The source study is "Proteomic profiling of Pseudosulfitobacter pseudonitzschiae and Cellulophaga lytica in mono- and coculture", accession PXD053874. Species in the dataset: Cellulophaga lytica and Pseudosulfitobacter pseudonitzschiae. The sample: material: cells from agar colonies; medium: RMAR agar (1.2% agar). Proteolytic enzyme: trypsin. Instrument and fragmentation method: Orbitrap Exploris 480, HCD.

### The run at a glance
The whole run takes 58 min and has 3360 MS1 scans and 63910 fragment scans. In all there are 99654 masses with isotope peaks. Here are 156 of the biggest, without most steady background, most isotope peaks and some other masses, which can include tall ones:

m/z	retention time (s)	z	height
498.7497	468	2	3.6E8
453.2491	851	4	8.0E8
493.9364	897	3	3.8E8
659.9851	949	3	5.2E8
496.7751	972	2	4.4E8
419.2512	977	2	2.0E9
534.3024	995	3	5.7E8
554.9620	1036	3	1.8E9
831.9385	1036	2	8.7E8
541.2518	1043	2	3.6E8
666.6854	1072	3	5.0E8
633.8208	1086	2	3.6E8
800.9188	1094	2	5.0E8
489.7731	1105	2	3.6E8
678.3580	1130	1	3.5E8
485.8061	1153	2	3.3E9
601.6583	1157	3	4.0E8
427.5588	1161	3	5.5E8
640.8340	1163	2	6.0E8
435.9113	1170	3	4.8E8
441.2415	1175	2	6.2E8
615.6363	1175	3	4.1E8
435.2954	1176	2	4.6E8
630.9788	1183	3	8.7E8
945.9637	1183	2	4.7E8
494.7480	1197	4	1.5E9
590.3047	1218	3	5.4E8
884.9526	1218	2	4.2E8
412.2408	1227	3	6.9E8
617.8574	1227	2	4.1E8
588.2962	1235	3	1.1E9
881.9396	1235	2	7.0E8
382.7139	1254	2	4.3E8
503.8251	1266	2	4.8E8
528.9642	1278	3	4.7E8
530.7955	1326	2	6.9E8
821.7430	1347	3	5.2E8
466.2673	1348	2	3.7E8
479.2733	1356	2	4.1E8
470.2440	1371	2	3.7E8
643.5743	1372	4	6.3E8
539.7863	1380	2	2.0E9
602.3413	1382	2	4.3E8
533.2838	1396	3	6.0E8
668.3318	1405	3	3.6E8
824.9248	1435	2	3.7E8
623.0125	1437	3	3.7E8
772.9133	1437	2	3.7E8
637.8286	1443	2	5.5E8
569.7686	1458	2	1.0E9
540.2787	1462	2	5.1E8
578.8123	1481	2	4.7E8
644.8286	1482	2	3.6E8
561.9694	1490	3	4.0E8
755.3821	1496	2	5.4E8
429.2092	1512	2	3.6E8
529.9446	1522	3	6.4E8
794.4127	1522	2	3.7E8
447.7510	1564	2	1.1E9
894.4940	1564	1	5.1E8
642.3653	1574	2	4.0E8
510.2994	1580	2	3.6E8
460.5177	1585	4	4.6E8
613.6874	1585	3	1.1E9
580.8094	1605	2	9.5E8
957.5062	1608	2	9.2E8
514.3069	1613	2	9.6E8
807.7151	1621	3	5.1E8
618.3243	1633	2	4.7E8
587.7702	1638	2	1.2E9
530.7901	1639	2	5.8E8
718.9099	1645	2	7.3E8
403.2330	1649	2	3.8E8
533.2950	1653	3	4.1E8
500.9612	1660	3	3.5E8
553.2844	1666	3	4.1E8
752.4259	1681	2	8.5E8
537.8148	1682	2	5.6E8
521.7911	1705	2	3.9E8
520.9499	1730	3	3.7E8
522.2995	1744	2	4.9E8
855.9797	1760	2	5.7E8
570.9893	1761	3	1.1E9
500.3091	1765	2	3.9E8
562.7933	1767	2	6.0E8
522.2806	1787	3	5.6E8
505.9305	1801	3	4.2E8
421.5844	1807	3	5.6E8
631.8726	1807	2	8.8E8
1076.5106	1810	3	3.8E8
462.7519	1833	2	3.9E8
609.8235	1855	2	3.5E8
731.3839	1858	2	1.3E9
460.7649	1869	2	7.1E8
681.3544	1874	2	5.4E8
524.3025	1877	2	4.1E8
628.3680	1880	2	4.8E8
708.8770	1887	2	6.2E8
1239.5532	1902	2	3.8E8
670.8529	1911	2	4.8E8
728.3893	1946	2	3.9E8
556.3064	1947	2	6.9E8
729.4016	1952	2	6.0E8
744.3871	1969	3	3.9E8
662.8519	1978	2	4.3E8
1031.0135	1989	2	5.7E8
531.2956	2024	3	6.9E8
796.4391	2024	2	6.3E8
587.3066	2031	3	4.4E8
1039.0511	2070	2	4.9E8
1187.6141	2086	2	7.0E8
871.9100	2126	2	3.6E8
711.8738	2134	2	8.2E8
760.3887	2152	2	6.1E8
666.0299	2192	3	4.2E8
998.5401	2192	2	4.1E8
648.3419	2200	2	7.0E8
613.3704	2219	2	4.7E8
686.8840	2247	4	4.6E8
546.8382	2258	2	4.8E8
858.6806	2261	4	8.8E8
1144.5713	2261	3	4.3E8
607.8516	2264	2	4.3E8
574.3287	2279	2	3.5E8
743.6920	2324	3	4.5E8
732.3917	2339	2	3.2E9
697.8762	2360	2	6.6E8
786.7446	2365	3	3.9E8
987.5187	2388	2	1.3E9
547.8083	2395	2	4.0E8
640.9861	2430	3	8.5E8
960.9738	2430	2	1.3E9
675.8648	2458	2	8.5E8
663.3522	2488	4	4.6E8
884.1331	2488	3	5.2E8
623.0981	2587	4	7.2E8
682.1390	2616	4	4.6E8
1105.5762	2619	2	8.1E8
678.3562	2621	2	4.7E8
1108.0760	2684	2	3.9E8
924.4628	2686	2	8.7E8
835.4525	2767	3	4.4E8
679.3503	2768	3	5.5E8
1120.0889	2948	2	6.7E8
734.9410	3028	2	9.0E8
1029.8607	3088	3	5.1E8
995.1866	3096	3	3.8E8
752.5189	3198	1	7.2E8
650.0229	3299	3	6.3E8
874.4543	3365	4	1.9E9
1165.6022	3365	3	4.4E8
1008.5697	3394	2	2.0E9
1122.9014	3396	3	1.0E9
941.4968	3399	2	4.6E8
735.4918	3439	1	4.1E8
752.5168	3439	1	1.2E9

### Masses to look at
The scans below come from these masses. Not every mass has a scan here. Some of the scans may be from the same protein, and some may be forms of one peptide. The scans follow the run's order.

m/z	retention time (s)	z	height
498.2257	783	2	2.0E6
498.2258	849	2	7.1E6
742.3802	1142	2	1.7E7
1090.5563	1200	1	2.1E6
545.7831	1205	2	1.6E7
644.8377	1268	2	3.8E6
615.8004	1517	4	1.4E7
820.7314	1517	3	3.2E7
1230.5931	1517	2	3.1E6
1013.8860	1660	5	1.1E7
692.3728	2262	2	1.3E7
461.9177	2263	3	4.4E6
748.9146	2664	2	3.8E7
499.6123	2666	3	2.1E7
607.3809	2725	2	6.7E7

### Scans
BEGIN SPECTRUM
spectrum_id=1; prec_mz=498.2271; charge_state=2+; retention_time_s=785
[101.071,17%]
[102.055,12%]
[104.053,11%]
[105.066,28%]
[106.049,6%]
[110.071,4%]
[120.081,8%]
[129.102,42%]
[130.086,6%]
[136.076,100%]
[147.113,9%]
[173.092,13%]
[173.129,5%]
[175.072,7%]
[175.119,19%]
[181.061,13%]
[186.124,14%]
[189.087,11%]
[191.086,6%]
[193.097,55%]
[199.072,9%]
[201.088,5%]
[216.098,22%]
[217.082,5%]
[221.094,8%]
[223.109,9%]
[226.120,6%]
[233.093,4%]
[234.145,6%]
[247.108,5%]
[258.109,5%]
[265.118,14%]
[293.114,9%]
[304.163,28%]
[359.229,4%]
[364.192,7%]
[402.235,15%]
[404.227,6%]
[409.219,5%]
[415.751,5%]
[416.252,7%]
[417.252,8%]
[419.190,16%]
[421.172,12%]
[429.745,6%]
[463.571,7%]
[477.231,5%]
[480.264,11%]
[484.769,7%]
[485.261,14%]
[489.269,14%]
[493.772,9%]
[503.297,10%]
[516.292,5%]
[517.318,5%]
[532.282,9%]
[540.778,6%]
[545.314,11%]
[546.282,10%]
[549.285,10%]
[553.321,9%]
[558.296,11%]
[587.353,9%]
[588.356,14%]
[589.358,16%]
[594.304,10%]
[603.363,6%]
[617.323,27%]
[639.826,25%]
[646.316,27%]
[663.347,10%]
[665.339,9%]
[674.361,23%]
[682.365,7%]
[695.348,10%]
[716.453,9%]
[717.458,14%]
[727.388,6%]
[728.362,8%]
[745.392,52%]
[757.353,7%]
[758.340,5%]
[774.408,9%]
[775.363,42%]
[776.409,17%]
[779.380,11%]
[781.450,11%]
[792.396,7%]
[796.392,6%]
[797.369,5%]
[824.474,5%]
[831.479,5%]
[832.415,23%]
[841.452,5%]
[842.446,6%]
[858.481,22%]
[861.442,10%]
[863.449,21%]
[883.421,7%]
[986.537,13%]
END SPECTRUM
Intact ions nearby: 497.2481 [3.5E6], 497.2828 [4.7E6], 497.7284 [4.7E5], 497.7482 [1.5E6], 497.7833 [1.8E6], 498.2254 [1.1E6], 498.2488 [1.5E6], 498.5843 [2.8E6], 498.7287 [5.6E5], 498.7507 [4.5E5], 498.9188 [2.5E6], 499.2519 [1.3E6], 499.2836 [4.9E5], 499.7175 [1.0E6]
Match: GYENIDER, 99%
Source protein: UDP-N-acetylglucosamine 1-carboxyvinyltransferase (murA, F0REH6)
Fragment matches: {"136.076": "Y immonium", "193.097": "a2", "775.363": "y6", "304.163": "y2", "646.316": "y5", "175.119": "y1", "419.190": "y3", "102.055": "E immonium", "532.282": "y4", "221.094": "b2", "757.353": "y6-H2O", "758.340": "y6-NH3"}

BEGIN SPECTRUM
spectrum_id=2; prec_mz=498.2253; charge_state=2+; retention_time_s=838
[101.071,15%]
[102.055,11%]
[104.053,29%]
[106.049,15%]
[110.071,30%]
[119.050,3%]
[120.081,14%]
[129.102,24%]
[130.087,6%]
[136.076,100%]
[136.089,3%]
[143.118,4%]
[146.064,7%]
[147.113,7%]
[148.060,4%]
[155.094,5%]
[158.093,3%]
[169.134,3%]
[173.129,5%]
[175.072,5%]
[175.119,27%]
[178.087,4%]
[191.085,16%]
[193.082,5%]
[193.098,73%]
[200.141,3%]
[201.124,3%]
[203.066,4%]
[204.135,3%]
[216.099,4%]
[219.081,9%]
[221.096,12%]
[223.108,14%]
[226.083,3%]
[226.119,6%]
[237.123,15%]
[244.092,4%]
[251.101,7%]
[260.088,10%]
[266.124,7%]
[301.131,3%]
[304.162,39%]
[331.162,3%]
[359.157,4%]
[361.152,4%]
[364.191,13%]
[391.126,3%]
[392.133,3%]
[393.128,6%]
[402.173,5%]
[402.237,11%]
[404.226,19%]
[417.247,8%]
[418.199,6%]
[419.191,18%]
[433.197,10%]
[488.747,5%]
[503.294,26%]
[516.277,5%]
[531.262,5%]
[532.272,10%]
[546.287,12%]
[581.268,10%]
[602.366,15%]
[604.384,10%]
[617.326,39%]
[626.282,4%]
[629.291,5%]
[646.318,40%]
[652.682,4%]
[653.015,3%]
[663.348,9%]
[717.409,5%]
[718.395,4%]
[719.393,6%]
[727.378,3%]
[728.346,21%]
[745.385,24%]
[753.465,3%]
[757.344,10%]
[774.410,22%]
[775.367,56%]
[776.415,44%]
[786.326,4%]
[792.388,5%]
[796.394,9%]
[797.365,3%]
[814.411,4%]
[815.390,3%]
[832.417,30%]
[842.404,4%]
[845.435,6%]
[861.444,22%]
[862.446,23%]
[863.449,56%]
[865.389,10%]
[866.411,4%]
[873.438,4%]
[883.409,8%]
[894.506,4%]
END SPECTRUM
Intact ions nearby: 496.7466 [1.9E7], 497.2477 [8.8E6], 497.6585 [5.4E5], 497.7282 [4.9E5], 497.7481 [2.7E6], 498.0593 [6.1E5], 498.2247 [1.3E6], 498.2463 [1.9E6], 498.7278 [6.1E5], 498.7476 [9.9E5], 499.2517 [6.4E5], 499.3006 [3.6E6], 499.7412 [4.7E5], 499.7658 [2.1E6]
The same precursor as scan 1. Recurring here: that scan's b2, y1, y2, y3, y4, y5 and y6.
Match: GYENIDER, 99%
Source protein: UDP-N-acetylglucosamine 1-carboxyvinyltransferase (murA, F0REH6)
Fragment matches: {"136.076": "Y immonium", "193.098": "a2", "775.367": "y6", "646.318": "y5", "304.162": "y2", "175.119": "y1", "419.191": "y3", "221.096": "b2", "102.055": "E immonium", "757.344": "y6-H2O", "532.272": "y4", "629.291": "y5-NH3", "158.093": "y1-NH3"}
Probable co-eluting peptide: MSGDVVSAAR/2 at m/z 496.75, with b2 219.081, b4 391.126, y4 404.226, y5 503.294, y6 602.366, y8 774.410, y9 861.444

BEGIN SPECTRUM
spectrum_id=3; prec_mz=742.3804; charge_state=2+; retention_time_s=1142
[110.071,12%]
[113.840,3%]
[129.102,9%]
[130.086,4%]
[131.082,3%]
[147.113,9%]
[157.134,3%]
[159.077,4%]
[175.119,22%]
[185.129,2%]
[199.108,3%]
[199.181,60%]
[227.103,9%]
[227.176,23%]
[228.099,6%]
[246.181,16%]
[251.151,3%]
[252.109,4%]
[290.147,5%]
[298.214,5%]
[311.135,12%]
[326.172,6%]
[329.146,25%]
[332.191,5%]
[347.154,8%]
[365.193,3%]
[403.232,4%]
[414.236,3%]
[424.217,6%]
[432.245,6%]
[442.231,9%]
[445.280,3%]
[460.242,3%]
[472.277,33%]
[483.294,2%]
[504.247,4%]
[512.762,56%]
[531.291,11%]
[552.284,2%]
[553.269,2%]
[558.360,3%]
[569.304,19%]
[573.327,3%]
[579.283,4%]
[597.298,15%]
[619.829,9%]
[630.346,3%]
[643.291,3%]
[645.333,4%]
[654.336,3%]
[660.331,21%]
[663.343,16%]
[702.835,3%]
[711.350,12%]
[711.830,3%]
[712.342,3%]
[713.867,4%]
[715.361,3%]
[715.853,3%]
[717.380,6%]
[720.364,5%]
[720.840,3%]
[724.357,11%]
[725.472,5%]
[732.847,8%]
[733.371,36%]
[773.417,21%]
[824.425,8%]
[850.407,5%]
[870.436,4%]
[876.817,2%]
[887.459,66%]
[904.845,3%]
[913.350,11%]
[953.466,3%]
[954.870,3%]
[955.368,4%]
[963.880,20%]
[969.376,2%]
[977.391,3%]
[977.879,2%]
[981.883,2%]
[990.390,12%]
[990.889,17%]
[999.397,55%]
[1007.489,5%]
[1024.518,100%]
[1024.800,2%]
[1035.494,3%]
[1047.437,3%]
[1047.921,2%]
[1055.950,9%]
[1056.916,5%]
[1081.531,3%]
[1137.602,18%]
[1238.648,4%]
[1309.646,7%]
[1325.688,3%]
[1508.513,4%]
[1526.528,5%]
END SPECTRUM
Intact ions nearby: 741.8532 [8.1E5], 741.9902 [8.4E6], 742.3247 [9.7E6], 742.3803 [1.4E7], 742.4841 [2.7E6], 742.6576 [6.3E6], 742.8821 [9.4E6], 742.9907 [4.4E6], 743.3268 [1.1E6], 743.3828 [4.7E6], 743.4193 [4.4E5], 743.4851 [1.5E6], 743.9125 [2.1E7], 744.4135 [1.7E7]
Match: GTSTIHNIEQIDR, 99%
Source protein: UDP-N-acetylglucosamine 1-carboxyvinyltransferase (murA, F0REH6)
Fragment matches: {"1024.518": "y8", "887.459": "y7", "512.762": "y8++", "733.371": "prec-H2O++", "329.146": "b4-H2O", "175.119": "y1", "773.417": "y6", "660.331": "y5", "569.304": "y9++", "1137.602": "y9", "663.343": "y11++", "597.298": "b6", "711.350": "b7", "110.071": "H immonium", "531.291": "y4", "619.829": "y10++", "442.231": "b5-H2O", "347.154": "b4", "824.425": "b8", "1309.646": "b12", "228.099": "b3-H2O", "432.245": "a5", "290.147": "y2", "1007.489": "y8-NH3", "403.232": "y3", "870.436": "y7-NH3", "579.283": "b6-H2O", "159.077": "b2", "504.247": "y8-NH3++", "713.867": "y12++", "1238.648": "y10", "252.109": "int. HN", "953.466": "b9", "1325.688": "y11", "1081.531": "b10", "251.151": "int. IH", "654.336": "y11-H2O++", "131.082": "a2", "365.193": "int. IHN", "460.242": "b5"}

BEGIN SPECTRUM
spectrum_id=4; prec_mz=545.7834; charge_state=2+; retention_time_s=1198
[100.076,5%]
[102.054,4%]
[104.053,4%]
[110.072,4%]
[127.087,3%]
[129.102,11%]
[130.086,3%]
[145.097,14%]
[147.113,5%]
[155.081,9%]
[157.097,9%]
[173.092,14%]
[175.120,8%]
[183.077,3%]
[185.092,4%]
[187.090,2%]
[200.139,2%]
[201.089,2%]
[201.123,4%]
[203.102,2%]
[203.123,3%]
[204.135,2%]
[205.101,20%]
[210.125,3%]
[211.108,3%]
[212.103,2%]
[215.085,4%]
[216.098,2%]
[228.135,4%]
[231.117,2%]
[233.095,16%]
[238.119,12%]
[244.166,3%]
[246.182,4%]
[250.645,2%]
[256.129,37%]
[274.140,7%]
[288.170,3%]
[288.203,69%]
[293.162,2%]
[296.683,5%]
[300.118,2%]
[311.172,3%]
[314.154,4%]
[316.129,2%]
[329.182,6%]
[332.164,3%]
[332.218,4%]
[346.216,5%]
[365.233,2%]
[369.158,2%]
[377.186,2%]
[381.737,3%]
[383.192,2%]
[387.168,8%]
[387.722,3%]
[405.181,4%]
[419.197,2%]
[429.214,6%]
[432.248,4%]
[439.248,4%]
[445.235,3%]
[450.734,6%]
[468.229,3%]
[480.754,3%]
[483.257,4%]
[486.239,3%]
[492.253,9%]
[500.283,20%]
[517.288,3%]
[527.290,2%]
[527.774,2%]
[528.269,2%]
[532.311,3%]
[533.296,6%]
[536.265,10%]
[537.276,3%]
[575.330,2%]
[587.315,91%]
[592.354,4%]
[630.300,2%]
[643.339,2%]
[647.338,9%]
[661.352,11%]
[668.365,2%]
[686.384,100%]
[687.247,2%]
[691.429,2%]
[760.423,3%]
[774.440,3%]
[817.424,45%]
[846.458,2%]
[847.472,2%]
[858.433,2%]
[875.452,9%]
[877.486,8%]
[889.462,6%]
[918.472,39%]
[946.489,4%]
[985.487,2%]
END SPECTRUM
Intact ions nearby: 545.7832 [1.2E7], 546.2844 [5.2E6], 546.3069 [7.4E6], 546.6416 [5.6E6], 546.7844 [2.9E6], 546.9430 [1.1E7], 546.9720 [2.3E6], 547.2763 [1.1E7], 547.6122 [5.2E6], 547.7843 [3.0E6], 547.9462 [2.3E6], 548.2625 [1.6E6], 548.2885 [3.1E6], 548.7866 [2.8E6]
Match: ATTMVSPDIR, 99%
Source protein: UDP-N-acetylglucosamine 1-carboxyvinyltransferase (murA, F0REH6)
Fragment matches: {"686.384": "y6", "587.315": "y5", "288.203": "y2", "817.424": "y7", "918.472": "y8", "256.129": "b3-H2O", "500.283": "y4", "205.101": "int. TM-CO", "233.095": "int. TM", "173.092": "b2", "145.097": "a2", "155.081": "b2-H2O", "157.097": "int. SP-CO", "175.120": "y1", "387.168": "b4-H2O", "274.140": "b3", "450.734": "y8-H2O++", "483.257": "y4-NH3", "104.053": "M immonium", "405.181": "b4", "314.154": "int. TMV-H2O", "185.092": "int. SP", "215.085": "int. TM-H2O", "486.239": "b5-H2O", "332.164": "int. TMV", "203.123": "int. MV-CO", "231.117": "int. MV", "300.118": "int. SPD", "377.186": "a4", "203.102": "int. TT", "419.197": "int. TMVS"}
Probable co-eluting peptide: KVHINVADINTGEVK/3 at m/z 546.31, with y1 147.113, y2 246.182, y4 432.248, y5 533.296, b5 592.354, y6 647.338, b6 691.429, y7 760.423, y8 875.452, b8 877.486, y9 946.489

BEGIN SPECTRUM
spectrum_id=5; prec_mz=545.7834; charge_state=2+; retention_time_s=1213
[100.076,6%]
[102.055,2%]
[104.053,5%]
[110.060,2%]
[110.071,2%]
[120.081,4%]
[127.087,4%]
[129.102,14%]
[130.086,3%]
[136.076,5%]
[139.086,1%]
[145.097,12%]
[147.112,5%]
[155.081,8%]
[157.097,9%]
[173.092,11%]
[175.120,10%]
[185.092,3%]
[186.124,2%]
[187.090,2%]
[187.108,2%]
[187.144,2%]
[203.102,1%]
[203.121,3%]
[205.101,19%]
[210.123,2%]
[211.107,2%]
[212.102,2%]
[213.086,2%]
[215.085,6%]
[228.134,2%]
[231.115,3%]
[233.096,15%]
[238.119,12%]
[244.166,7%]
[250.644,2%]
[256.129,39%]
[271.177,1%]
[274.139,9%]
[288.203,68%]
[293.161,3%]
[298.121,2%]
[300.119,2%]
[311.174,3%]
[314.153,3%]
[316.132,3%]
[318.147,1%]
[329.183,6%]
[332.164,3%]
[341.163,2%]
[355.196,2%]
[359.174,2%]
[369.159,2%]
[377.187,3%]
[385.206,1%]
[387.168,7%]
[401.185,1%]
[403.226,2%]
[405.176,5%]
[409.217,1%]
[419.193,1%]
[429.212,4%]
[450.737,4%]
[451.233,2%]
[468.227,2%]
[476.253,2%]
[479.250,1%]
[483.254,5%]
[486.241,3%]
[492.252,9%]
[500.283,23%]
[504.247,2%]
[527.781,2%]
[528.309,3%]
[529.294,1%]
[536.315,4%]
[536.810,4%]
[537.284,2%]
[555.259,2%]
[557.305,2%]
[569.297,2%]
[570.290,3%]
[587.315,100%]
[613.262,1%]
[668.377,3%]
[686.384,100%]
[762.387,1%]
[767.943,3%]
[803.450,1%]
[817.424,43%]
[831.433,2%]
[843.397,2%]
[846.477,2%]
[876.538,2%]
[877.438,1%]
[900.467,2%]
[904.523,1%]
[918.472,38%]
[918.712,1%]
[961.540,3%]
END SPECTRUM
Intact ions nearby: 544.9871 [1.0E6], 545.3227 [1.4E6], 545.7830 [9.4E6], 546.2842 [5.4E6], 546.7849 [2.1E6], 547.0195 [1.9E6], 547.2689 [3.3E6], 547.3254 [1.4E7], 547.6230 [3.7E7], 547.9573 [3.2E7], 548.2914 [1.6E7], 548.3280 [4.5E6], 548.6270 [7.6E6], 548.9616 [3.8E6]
The same precursor as scan 4 and at about the same time. Shared peaks include scan 4's b4, y1, y2, y4, y5, y6, y7 and y8.
Match: ATTMVSPDIR, 99%
Source protein: UDP-N-acetylglucosamine 1-carboxyvinyltransferase (murA, F0REH6)
Fragment matches: {"686.384": "y6", "587.315": "y5", "288.203": "y2", "817.424": "y7", "256.129": "b3-H2O", "918.472": "y8", "500.283": "y4", "205.101": "int. TM-CO", "233.096": "int. TM", "145.097": "a2", "173.092": "b2", "175.120": "y1", "274.139": "b3", "157.097": "int. SP-CO", "155.081": "b2-H2O", "387.168": "b4-H2O", "215.085": "int. TM-H2O", "405.176": "b4", "104.053": "M immonium", "483.254": "y4-NH3", "450.737": "y8-H2O++", "203.121": "int. MV-CO", "332.164": "int. TMV", "185.092": "int. SP", "668.377": "y6-H2O", "377.187": "a4", "486.241": "b5-H2O", "314.153": "int. TMV-H2O", "570.290": "y5-NH3", "231.115": "int. MV", "403.226": "y3", "300.119": "int. SPD", "504.247": "b5", "900.467": "y8-H2O", "213.086": "int. PD", "476.253": "a5", "187.108": "int. VS", "203.102": "int. TT", "271.177": "y2-NH3", "409.217": "y7++", "318.147": "int. MVS", "419.193": "int. TMVS"}

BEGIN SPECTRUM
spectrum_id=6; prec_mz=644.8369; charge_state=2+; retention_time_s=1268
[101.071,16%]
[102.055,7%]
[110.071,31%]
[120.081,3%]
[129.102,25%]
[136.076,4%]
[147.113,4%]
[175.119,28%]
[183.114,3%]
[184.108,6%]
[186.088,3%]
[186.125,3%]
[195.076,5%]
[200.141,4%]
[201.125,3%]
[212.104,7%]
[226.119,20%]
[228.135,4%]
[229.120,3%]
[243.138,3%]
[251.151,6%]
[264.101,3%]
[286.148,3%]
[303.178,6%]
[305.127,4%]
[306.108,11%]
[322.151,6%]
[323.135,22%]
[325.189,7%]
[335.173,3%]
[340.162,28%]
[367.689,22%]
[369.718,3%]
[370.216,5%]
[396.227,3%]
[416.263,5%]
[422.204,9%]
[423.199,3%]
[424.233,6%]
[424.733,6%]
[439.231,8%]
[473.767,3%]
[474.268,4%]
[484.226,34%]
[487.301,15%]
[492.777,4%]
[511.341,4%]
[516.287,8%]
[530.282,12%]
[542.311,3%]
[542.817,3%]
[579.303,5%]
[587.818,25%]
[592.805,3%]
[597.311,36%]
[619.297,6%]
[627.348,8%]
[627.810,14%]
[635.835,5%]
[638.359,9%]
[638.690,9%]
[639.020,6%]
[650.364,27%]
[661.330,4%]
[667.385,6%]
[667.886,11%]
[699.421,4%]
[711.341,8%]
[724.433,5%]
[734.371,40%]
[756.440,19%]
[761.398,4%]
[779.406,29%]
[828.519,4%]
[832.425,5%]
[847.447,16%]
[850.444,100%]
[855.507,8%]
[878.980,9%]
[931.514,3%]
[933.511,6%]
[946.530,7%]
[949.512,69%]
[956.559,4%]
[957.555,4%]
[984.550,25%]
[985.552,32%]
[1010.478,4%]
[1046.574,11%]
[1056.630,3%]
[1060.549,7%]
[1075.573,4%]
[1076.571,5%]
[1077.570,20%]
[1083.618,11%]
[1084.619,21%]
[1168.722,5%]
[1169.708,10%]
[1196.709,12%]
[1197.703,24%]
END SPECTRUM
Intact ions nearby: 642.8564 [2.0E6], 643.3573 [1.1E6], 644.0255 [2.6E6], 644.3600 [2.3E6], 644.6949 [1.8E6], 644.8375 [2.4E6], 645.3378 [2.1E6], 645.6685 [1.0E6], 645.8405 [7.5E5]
Match: unknown
A peptide near this m/z would explain some peaks: RIIQSTGVEVIHLGHDR/3 at m/z 644.03, with y1 175.119, y4 484.226, y5 597.311, y6 734.371, b7 756.440, y7 847.447, b8 855.507, b9 984.550, b10 1083.618

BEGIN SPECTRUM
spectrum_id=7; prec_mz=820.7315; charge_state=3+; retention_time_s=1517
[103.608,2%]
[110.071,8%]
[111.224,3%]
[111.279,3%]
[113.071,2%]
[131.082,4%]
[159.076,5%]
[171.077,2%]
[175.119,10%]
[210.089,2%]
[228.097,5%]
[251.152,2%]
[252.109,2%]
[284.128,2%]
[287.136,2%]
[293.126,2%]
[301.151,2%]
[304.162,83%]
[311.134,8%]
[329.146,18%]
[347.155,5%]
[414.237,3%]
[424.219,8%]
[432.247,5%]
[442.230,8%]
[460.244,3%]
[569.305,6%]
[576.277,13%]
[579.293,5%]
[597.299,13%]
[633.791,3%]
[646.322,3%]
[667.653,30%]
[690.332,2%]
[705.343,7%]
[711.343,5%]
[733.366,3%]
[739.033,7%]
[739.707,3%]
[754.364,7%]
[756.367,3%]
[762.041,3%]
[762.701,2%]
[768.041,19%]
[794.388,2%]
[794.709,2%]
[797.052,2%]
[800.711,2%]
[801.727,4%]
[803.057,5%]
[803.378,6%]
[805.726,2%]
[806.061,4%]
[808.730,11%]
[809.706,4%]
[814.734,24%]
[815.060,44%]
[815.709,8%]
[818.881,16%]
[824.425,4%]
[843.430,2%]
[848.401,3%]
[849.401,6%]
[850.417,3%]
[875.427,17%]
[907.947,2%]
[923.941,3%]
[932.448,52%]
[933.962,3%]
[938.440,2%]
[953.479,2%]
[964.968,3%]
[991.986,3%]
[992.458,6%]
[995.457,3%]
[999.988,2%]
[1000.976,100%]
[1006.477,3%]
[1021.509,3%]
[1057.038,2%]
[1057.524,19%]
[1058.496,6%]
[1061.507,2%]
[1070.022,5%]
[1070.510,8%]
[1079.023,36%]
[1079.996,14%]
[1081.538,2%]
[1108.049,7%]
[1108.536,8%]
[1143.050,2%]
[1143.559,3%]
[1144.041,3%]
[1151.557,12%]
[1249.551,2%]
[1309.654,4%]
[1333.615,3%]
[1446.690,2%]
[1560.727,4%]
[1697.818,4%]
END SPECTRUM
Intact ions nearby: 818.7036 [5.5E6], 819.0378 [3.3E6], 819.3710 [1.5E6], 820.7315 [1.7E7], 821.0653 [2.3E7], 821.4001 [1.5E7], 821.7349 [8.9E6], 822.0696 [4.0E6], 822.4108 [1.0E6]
Against scan 3, the neutral mass is about 976.43 Da heavier. The peaks in common include that scan's b5, b6, b7, b8, b9, b10, b12 and y1. Moved by the same mass, divided by the ion's charge: that scan's y8++ to 1000.976 (y16++ here), y9++ to 1057.524 (y17++ here), y10++ to 1108.049 (y18++ here).
Match: GTSTIHNIEQIDRGYENIDER, 99%
Source protein: UDP-N-acetylglucosamine 1-carboxyvinyltransferase (murA, F0REH6)
Fragment matches: {"1000.976": "y16++", "304.162": "y2", "932.448": "y15++", "815.060": "prec-NH3+++", "1079.023": "b19++", "814.734": "prec-H2O+++", "1057.524": "y17++", "768.041": "y19+++", "329.146": "b4-H2O", "875.427": "y14++", "818.881": "y13++", "597.299": "b6", "576.277": "y9++", "1151.557": "y9", "175.119": "y1", "1070.510": "b19-NH3++", "110.071": "H immonium", "442.230": "b5-H2O", "754.364": "y12++", "739.033": "y18+++", "1108.049": "y18++", "992.458": "y16-NH3++", "569.305": "a6", "347.155": "b4", "711.343": "b7", "432.247": "a5", "1070.022": "b19-H2O++", "159.076": "b2", "579.293": "b6-H2O", "228.097": "b3-H2O", "824.425": "b8", "131.082": "a2", "1309.654": "b12", "801.727": "y20+++", "646.322": "y5", "1143.559": "y19-NH3++ 13C", "995.457": "y8", "733.366": "b13++", "964.968": "b17++", "460.244": "b5", "991.986": "y16-H2O++", "1021.509": "b18++", "633.791": "y10++", "923.941": "y15-NH3++", "907.947": "b16++", "938.440": "y7", "1081.538": "b10", "251.152": "int. IH", "252.109": "int. HN", "953.479": "b9", "1143.050": "y19-NH3++", "690.332": "y11++", "287.136": "y2-NH3", "843.430": "b15++", "1249.551": "y10-NH3"}

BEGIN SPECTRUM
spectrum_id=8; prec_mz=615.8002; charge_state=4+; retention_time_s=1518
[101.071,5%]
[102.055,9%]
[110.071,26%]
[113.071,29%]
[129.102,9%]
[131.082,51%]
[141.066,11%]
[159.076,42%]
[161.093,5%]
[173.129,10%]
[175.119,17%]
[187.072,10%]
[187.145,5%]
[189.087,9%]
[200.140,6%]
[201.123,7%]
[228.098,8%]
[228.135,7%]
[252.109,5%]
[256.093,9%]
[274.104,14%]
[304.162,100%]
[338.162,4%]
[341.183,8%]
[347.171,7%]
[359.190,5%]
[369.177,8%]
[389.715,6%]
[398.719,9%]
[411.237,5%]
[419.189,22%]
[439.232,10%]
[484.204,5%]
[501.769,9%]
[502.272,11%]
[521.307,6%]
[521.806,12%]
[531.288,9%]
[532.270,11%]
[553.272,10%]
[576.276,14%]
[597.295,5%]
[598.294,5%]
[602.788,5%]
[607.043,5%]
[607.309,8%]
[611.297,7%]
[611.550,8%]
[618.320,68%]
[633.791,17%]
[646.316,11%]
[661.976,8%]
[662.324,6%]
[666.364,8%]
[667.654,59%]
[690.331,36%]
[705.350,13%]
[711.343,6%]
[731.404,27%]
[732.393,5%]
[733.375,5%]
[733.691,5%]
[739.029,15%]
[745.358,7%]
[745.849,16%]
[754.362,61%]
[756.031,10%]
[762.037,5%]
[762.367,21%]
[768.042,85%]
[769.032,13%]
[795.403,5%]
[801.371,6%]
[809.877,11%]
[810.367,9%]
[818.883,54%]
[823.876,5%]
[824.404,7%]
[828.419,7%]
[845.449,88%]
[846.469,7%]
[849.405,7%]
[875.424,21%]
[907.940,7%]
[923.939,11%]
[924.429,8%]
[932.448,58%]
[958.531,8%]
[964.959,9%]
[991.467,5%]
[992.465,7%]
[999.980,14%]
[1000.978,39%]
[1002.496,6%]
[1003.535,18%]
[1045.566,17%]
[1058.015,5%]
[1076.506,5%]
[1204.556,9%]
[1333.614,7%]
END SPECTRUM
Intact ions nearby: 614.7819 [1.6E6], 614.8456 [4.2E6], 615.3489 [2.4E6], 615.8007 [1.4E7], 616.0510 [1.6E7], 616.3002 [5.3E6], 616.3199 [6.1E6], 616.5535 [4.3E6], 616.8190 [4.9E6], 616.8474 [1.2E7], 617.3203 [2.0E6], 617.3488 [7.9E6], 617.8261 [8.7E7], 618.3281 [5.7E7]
The same neutral mass as scan 7, in a different charge state and at about the same time. Recurring here: scan 7's y11++, y12++, y13++, y14++, y15++, y16++, y18+++ and y19+++.
Match: GTSTIHNIEQIDRGYENIDER, 99%
Source protein: UDP-N-acetylglucosamine 1-carboxyvinyltransferase (murA, F0REH6)
Fragment matches: {"304.162": "y2", "768.042": "y19+++", "754.362": "y12++", "667.654": "y16+++", "932.448": "y15++", "818.883": "y13++", "131.082": "a2", "159.076": "b2", "1000.978": "y16++", "690.331": "y11++", "110.071": "H immonium", "419.189": "y3", "875.424": "y14++", "175.119": "y1", "633.791": "y10++", "745.849": "y12-NH3++", "739.029": "y18+++", "576.276": "y9++", "705.350": "y17+++", "923.939": "y15-NH3++", "646.316": "y5", "141.066": "b2-H2O", "809.877": "y13-H2O++", "532.270": "y4", "439.232": "int. STIH", "810.367": "y13-NH3++", "964.959": "b17++", "102.055": "E immonium", "189.087": "int. TS", "228.098": "b3-H2O", "611.550": "prec-NH3++++", "745.358": "y12-H2O++", "611.297": "prec-H2O++++", "347.171": "b7-H2O++", "992.465": "y16-NH3++", "907.940": "b16++", "228.135": "int. NI", "200.140": "int. NI-CO", "711.343": "b7", "252.109": "int. HN", "733.375": "b13++", "101.071": "Q immonium", "161.093": "int. TS-CO", "597.295": "b6"}

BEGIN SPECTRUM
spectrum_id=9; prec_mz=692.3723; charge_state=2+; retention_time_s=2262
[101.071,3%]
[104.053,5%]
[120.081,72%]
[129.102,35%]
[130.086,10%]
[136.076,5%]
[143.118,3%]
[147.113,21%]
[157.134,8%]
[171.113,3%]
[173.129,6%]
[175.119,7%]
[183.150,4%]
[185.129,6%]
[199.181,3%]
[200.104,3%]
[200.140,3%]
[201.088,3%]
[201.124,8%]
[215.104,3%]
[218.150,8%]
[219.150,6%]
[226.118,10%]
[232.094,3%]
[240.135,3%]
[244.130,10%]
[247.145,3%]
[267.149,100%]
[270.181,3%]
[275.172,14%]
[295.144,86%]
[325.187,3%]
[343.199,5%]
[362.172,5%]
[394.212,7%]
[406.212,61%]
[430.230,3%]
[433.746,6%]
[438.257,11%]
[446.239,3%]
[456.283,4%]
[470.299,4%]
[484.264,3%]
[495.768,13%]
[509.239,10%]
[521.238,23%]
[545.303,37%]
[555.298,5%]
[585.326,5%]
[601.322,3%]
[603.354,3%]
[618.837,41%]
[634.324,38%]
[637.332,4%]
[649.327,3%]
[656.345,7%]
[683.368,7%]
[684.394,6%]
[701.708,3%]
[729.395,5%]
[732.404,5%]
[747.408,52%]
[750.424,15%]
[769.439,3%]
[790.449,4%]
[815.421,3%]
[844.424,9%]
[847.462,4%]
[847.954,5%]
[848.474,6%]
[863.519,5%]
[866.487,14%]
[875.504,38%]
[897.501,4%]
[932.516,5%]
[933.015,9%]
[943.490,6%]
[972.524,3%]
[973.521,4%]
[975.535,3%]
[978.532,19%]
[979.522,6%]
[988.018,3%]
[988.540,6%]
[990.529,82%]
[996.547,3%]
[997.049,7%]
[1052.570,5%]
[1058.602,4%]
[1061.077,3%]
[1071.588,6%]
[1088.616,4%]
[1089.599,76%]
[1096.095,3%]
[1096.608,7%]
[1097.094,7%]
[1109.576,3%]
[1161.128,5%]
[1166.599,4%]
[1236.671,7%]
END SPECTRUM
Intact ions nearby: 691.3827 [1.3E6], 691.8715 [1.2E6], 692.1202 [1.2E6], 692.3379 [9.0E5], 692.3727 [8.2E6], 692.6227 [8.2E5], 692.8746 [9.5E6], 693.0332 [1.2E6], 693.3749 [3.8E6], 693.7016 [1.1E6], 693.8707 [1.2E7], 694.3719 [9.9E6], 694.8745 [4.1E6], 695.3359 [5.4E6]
Match: FFVDKLLDMGAK, 99%
Source protein: UDP-N-acetylglucosamine 1-carboxyvinyltransferase (murA, F0REH6)
Fragment matches: {"267.149": "a2", "295.144": "b2", "990.529": "y9", "1089.599": "y10", "120.081": "F immonium", "406.212": "y4", "747.408": "y7", "618.837": "y11++", "875.504": "y8", "634.324": "y6", "545.303": "y10++", "129.102": "y1-H2O", "521.238": "y5", "147.113": "y1", "978.532": "b8", "750.424": "b6", "275.172": "y3", "495.768": "y9++", "438.257": "y8++", "244.130": "int. DK", "130.086": "y1-NH3", "509.239": "b4", "218.150": "y2", "201.124": "y2-NH3", "1236.671": "y11", "394.212": "b3", "683.368": "prec-H2O++", "219.150": "int. FV-CO", "1071.588": "y10-H2O", "104.053": "M immonium", "729.395": "y7-H2O", "732.404": "b6-H2O", "362.172": "int. FVD", "343.199": "int. VDK", "637.332": "b5", "470.299": "int. DKLL", "456.283": "int. VDKL", "1166.599": "b10", "972.524": "y9-H2O", "247.145": "int. FV", "1109.576": "b9", "200.140": "y2-H2O", "215.104": "int. VD"}

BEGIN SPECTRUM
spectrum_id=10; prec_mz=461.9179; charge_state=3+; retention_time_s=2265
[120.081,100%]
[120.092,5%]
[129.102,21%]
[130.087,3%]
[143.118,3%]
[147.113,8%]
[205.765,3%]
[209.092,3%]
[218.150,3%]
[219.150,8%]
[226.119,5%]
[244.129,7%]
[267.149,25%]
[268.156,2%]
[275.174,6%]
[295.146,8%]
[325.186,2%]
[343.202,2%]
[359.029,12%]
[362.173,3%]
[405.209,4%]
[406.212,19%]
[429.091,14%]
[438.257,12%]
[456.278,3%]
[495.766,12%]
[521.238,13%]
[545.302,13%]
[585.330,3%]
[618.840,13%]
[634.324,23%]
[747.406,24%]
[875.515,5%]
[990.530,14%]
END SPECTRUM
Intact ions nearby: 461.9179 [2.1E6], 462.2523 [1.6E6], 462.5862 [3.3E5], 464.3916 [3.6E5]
Same neutral mass as scan 9, at another charge and at about the same time. Recurring here: that scan's y6, y7, y8, y8++, y9, y9++, y10++ and y11++.
Match: FFVDKLLDMGAK, 99%
Source protein: UDP-N-acetylglucosamine 1-carboxyvinyltransferase (murA, F0REH6)
Fragment matches: {"120.081": "F immonium", "267.149": "a2", "747.406": "y7", "634.324": "y6", "129.102": "y1-H2O", "406.212": "y4", "990.530": "y9", "545.302": "y10++", "618.840": "y11++", "521.238": "y5", "495.766": "y9++", "438.257": "y8++", "147.113": "y1", "295.146": "b2", "244.129": "int. DK", "275.174": "y3", "875.515": "y8", "218.150": "y2", "130.087": "y1-NH3", "362.173": "int. FVD"}

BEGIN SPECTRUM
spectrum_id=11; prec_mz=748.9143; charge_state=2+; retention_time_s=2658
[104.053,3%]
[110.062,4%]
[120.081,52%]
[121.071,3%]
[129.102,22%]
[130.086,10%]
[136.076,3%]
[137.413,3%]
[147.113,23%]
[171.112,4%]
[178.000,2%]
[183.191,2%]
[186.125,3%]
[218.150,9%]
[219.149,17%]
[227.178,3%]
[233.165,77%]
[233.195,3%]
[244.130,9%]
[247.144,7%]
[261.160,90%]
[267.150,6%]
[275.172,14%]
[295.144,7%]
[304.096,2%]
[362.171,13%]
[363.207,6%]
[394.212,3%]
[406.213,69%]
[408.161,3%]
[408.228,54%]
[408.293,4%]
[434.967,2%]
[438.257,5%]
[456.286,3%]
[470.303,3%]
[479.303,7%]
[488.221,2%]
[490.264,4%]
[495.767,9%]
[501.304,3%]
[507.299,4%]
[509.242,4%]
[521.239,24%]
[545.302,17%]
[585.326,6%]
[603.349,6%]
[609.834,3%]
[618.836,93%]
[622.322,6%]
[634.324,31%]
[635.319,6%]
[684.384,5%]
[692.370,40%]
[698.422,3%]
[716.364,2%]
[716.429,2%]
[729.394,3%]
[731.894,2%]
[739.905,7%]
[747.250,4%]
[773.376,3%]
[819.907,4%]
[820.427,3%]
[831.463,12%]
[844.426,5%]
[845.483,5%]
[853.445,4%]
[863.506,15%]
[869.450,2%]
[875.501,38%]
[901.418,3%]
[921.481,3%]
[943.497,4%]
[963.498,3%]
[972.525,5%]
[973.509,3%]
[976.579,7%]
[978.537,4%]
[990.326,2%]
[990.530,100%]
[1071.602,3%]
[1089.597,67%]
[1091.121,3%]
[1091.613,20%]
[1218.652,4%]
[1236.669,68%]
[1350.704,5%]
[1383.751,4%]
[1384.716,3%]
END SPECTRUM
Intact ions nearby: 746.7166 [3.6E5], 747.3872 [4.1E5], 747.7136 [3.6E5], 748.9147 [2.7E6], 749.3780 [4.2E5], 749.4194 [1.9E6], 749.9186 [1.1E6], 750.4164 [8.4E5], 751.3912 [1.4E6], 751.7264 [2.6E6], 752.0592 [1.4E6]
Compared with scan 10, the neutral mass is about 113.08 Da heavier. Shared peaks include that scan's y5, y6, y8, y8++, y9, y9++, y10++ and y11++. Moved by the same mass: scan 10's b2 to 408.228 (b3 here).
Match: LFFVDKLLDMGAK, 99%
Source protein: UDP-N-acetylglucosamine 1-carboxyvinyltransferase (murA, F0REH6)
Fragment matches: {"990.530": "y9", "618.836": "y11++", "261.160": "b2", "233.165": "a2", "406.213": "y4", "1236.669": "y11", "1089.597": "y10", "408.228": "b3", "120.081": "F immonium", "692.370": "y12++", "875.501": "y8", "634.324": "y6", "521.239": "y5", "147.113": "y1", "129.102": "y1-H2O", "1091.613": "b9", "545.302": "y10++", "219.149": "int. FV-CO", "863.506": "b7", "275.172": "y3", "362.171": "int. FVD", "130.086": "y1-NH3", "495.767": "y9++", "218.150": "y2", "244.130": "int. DK", "295.144": "int. FF", "739.905": "prec-H2O++", "479.303": "a4", "247.144": "int. FV", "976.579": "b8", "267.150": "int. FF-CO", "622.322": "b5", "972.525": "y9-H2O", "438.257": "y8++", "1350.704": "b12", "509.242": "int. FFVD", "507.299": "b4", "490.264": "int. FVDK", "1218.652": "y11-H2O", "104.053": "M immonium", "456.286": "int. VDKL", "609.834": "y11-H2O++", "729.394": "y7-H2O", "973.509": "y9-NH3", "394.212": "int. FFV", "304.096": "int. DMG"}

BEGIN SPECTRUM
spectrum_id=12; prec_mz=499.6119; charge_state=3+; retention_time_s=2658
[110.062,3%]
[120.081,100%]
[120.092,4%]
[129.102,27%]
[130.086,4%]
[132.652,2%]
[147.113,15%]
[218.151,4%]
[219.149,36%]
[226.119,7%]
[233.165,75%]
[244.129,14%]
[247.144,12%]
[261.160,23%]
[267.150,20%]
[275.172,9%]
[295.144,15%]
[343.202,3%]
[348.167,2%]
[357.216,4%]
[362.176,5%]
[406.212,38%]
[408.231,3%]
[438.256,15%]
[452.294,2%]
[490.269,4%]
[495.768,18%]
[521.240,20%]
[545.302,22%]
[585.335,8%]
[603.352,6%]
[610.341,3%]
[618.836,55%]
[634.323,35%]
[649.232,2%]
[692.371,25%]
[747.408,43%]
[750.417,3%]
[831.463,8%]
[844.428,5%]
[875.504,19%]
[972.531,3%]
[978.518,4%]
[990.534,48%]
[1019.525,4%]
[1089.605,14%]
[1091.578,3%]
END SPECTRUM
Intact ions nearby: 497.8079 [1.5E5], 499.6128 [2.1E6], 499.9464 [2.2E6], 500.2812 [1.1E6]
Same neutral mass as scan 11, at another charge and at about the same time. Shared peaks include that scan's y8, y8++, y9, y9++, y10, y10++, y11++ and y12++.
Match: LFFVDKLLDMGAK, 99%
Source protein: UDP-N-acetylglucosamine 1-carboxyvinyltransferase (murA, F0REH6)
Fragment matches: {"120.081": "F immonium", "233.165": "a2", "618.836": "y11++", "990.534": "y9", "747.408": "y7", "406.212": "y4", "219.149": "int. FV-CO", "634.323": "y6", "129.102": "y1-H2O", "692.371": "y12++", "261.160": "b2", "545.302": "y10++", "521.240": "y5", "267.150": "int. FF-CO", "875.504": "y8", "495.768": "y9++", "295.144": "int. FF", "147.113": "y1", "438.256": "y8++", "1089.605": "y10", "244.129": "int. DK", "247.144": "int. FV", "275.172": "y3", "490.269": "int. FVDK", "218.151": "y2", "357.216": "int. DKL", "130.086": "y1-NH3", "750.417": "b6", "408.231": "b3"}

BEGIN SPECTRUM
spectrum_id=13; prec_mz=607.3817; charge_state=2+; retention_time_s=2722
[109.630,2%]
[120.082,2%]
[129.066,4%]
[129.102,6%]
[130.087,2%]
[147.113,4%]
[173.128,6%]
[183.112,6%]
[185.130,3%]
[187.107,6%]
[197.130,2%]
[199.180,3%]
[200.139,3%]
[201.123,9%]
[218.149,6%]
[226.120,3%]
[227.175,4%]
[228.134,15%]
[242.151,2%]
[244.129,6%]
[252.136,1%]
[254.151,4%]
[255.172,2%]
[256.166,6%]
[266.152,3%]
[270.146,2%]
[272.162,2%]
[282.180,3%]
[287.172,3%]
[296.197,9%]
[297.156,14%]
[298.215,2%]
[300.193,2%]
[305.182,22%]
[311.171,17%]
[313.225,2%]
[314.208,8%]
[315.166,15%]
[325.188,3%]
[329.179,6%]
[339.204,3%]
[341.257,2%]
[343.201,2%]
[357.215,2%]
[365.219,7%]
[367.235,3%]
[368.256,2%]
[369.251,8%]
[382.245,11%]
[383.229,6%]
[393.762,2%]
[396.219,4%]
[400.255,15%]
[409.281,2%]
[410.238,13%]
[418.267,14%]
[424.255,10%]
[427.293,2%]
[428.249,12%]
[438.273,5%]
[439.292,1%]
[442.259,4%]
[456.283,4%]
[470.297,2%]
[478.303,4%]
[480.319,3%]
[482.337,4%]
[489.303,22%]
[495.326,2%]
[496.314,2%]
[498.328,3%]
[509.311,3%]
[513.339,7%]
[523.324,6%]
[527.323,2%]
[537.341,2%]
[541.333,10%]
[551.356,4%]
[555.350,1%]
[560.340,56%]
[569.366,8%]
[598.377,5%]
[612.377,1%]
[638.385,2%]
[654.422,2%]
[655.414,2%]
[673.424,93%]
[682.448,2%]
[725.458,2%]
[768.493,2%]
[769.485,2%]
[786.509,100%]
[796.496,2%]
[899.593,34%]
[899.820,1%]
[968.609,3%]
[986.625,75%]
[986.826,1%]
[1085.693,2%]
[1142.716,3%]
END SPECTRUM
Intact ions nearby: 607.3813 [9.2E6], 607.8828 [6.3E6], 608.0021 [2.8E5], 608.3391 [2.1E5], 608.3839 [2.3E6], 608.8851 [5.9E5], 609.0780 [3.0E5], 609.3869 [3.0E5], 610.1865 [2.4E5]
Match: AGVSLLIAALSAK, 99%
Source protein: UDP-N-acetylglucosamine 1-carboxyvinyltransferase (murA, F0REH6)
Fragment matches: {"786.509": "y8", "673.424": "y7", "986.625": "y10", "560.340": "y6", "899.593": "y9", "489.303": "y5", "305.182": "y3", "315.166": "b4", "400.255": "y4-H2O", "228.134": "b3", "297.156": "b4-H2O", "418.267": "y4", "410.238": "b5-H2O", "428.249": "b5", "541.333": "b6", "201.123": "y2-NH3", "296.197": "int. SLL-H2O", "369.251": "int. LIAA", "314.208": "int. SLL", "513.339": "a6", "523.324": "b6-H2O", "129.102": "y1-H2O", "187.107": "int. VS", "244.129": "int. GVS", "218.149": "y2", "256.166": "int. IAA", "598.377": "prec-H2O++", "129.066": "b2", "147.113": "y1", "227.175": "int. LL", "968.609": "y10-H2O", "282.180": "int. VSL-H2O", "287.172": "y3-H2O", "200.139": "a3", "199.180": "int. LL-CO", "226.120": "int. GVS-H2O", "1142.716": "y12", "185.130": "int. IA", "343.201": "int. AALS", "427.293": "int. SLLI", "768.493": "y8-H2O", "298.215": "int. LIA", "272.162": "y6-NH3++", "357.215": "int. GVSL", "655.414": "y7-H2O", "654.422": "b7", "300.193": "int. VSL", "1085.693": "y11", "130.087": "y1-NH3", "725.458": "b8", "769.485": "y8-NH3", "393.762": "y8++", "796.496": "b9"}

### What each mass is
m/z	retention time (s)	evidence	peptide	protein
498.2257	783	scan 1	GYENIDER	murA
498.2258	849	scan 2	GYENIDER	murA
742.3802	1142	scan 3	GTSTIHNIEQIDR	murA
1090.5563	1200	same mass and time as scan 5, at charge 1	ATTMVSPDIR	murA
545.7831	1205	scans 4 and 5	ATTMVSPDIR	murA
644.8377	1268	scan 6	not assigned	-
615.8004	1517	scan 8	GTSTIHNIEQIDRGYENIDER	murA
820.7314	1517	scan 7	GTSTIHNIEQIDRGYENIDER	murA
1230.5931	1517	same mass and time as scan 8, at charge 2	GTSTIHNIEQIDRGYENIDER	murA
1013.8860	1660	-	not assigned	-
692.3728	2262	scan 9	FFVDKLLDMGAK	murA
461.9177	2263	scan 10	FFVDKLLDMGAK	murA
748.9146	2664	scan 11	LFFVDKLLDMGAK	murA
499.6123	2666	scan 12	LFFVDKLLDMGAK	murA
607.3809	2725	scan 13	AGVSLLIAALSAK	murA

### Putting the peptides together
- Scans 1, 2, 3, 4, 5, 7, 8, 9, 10, 11, 12 and 13: 7 peptides of UDP-N-acetylglucosamine 1-carboxyvinyltransferase (murA, F0REH6). These scans cover residues 347-359 and 381-424 of its 435 residues.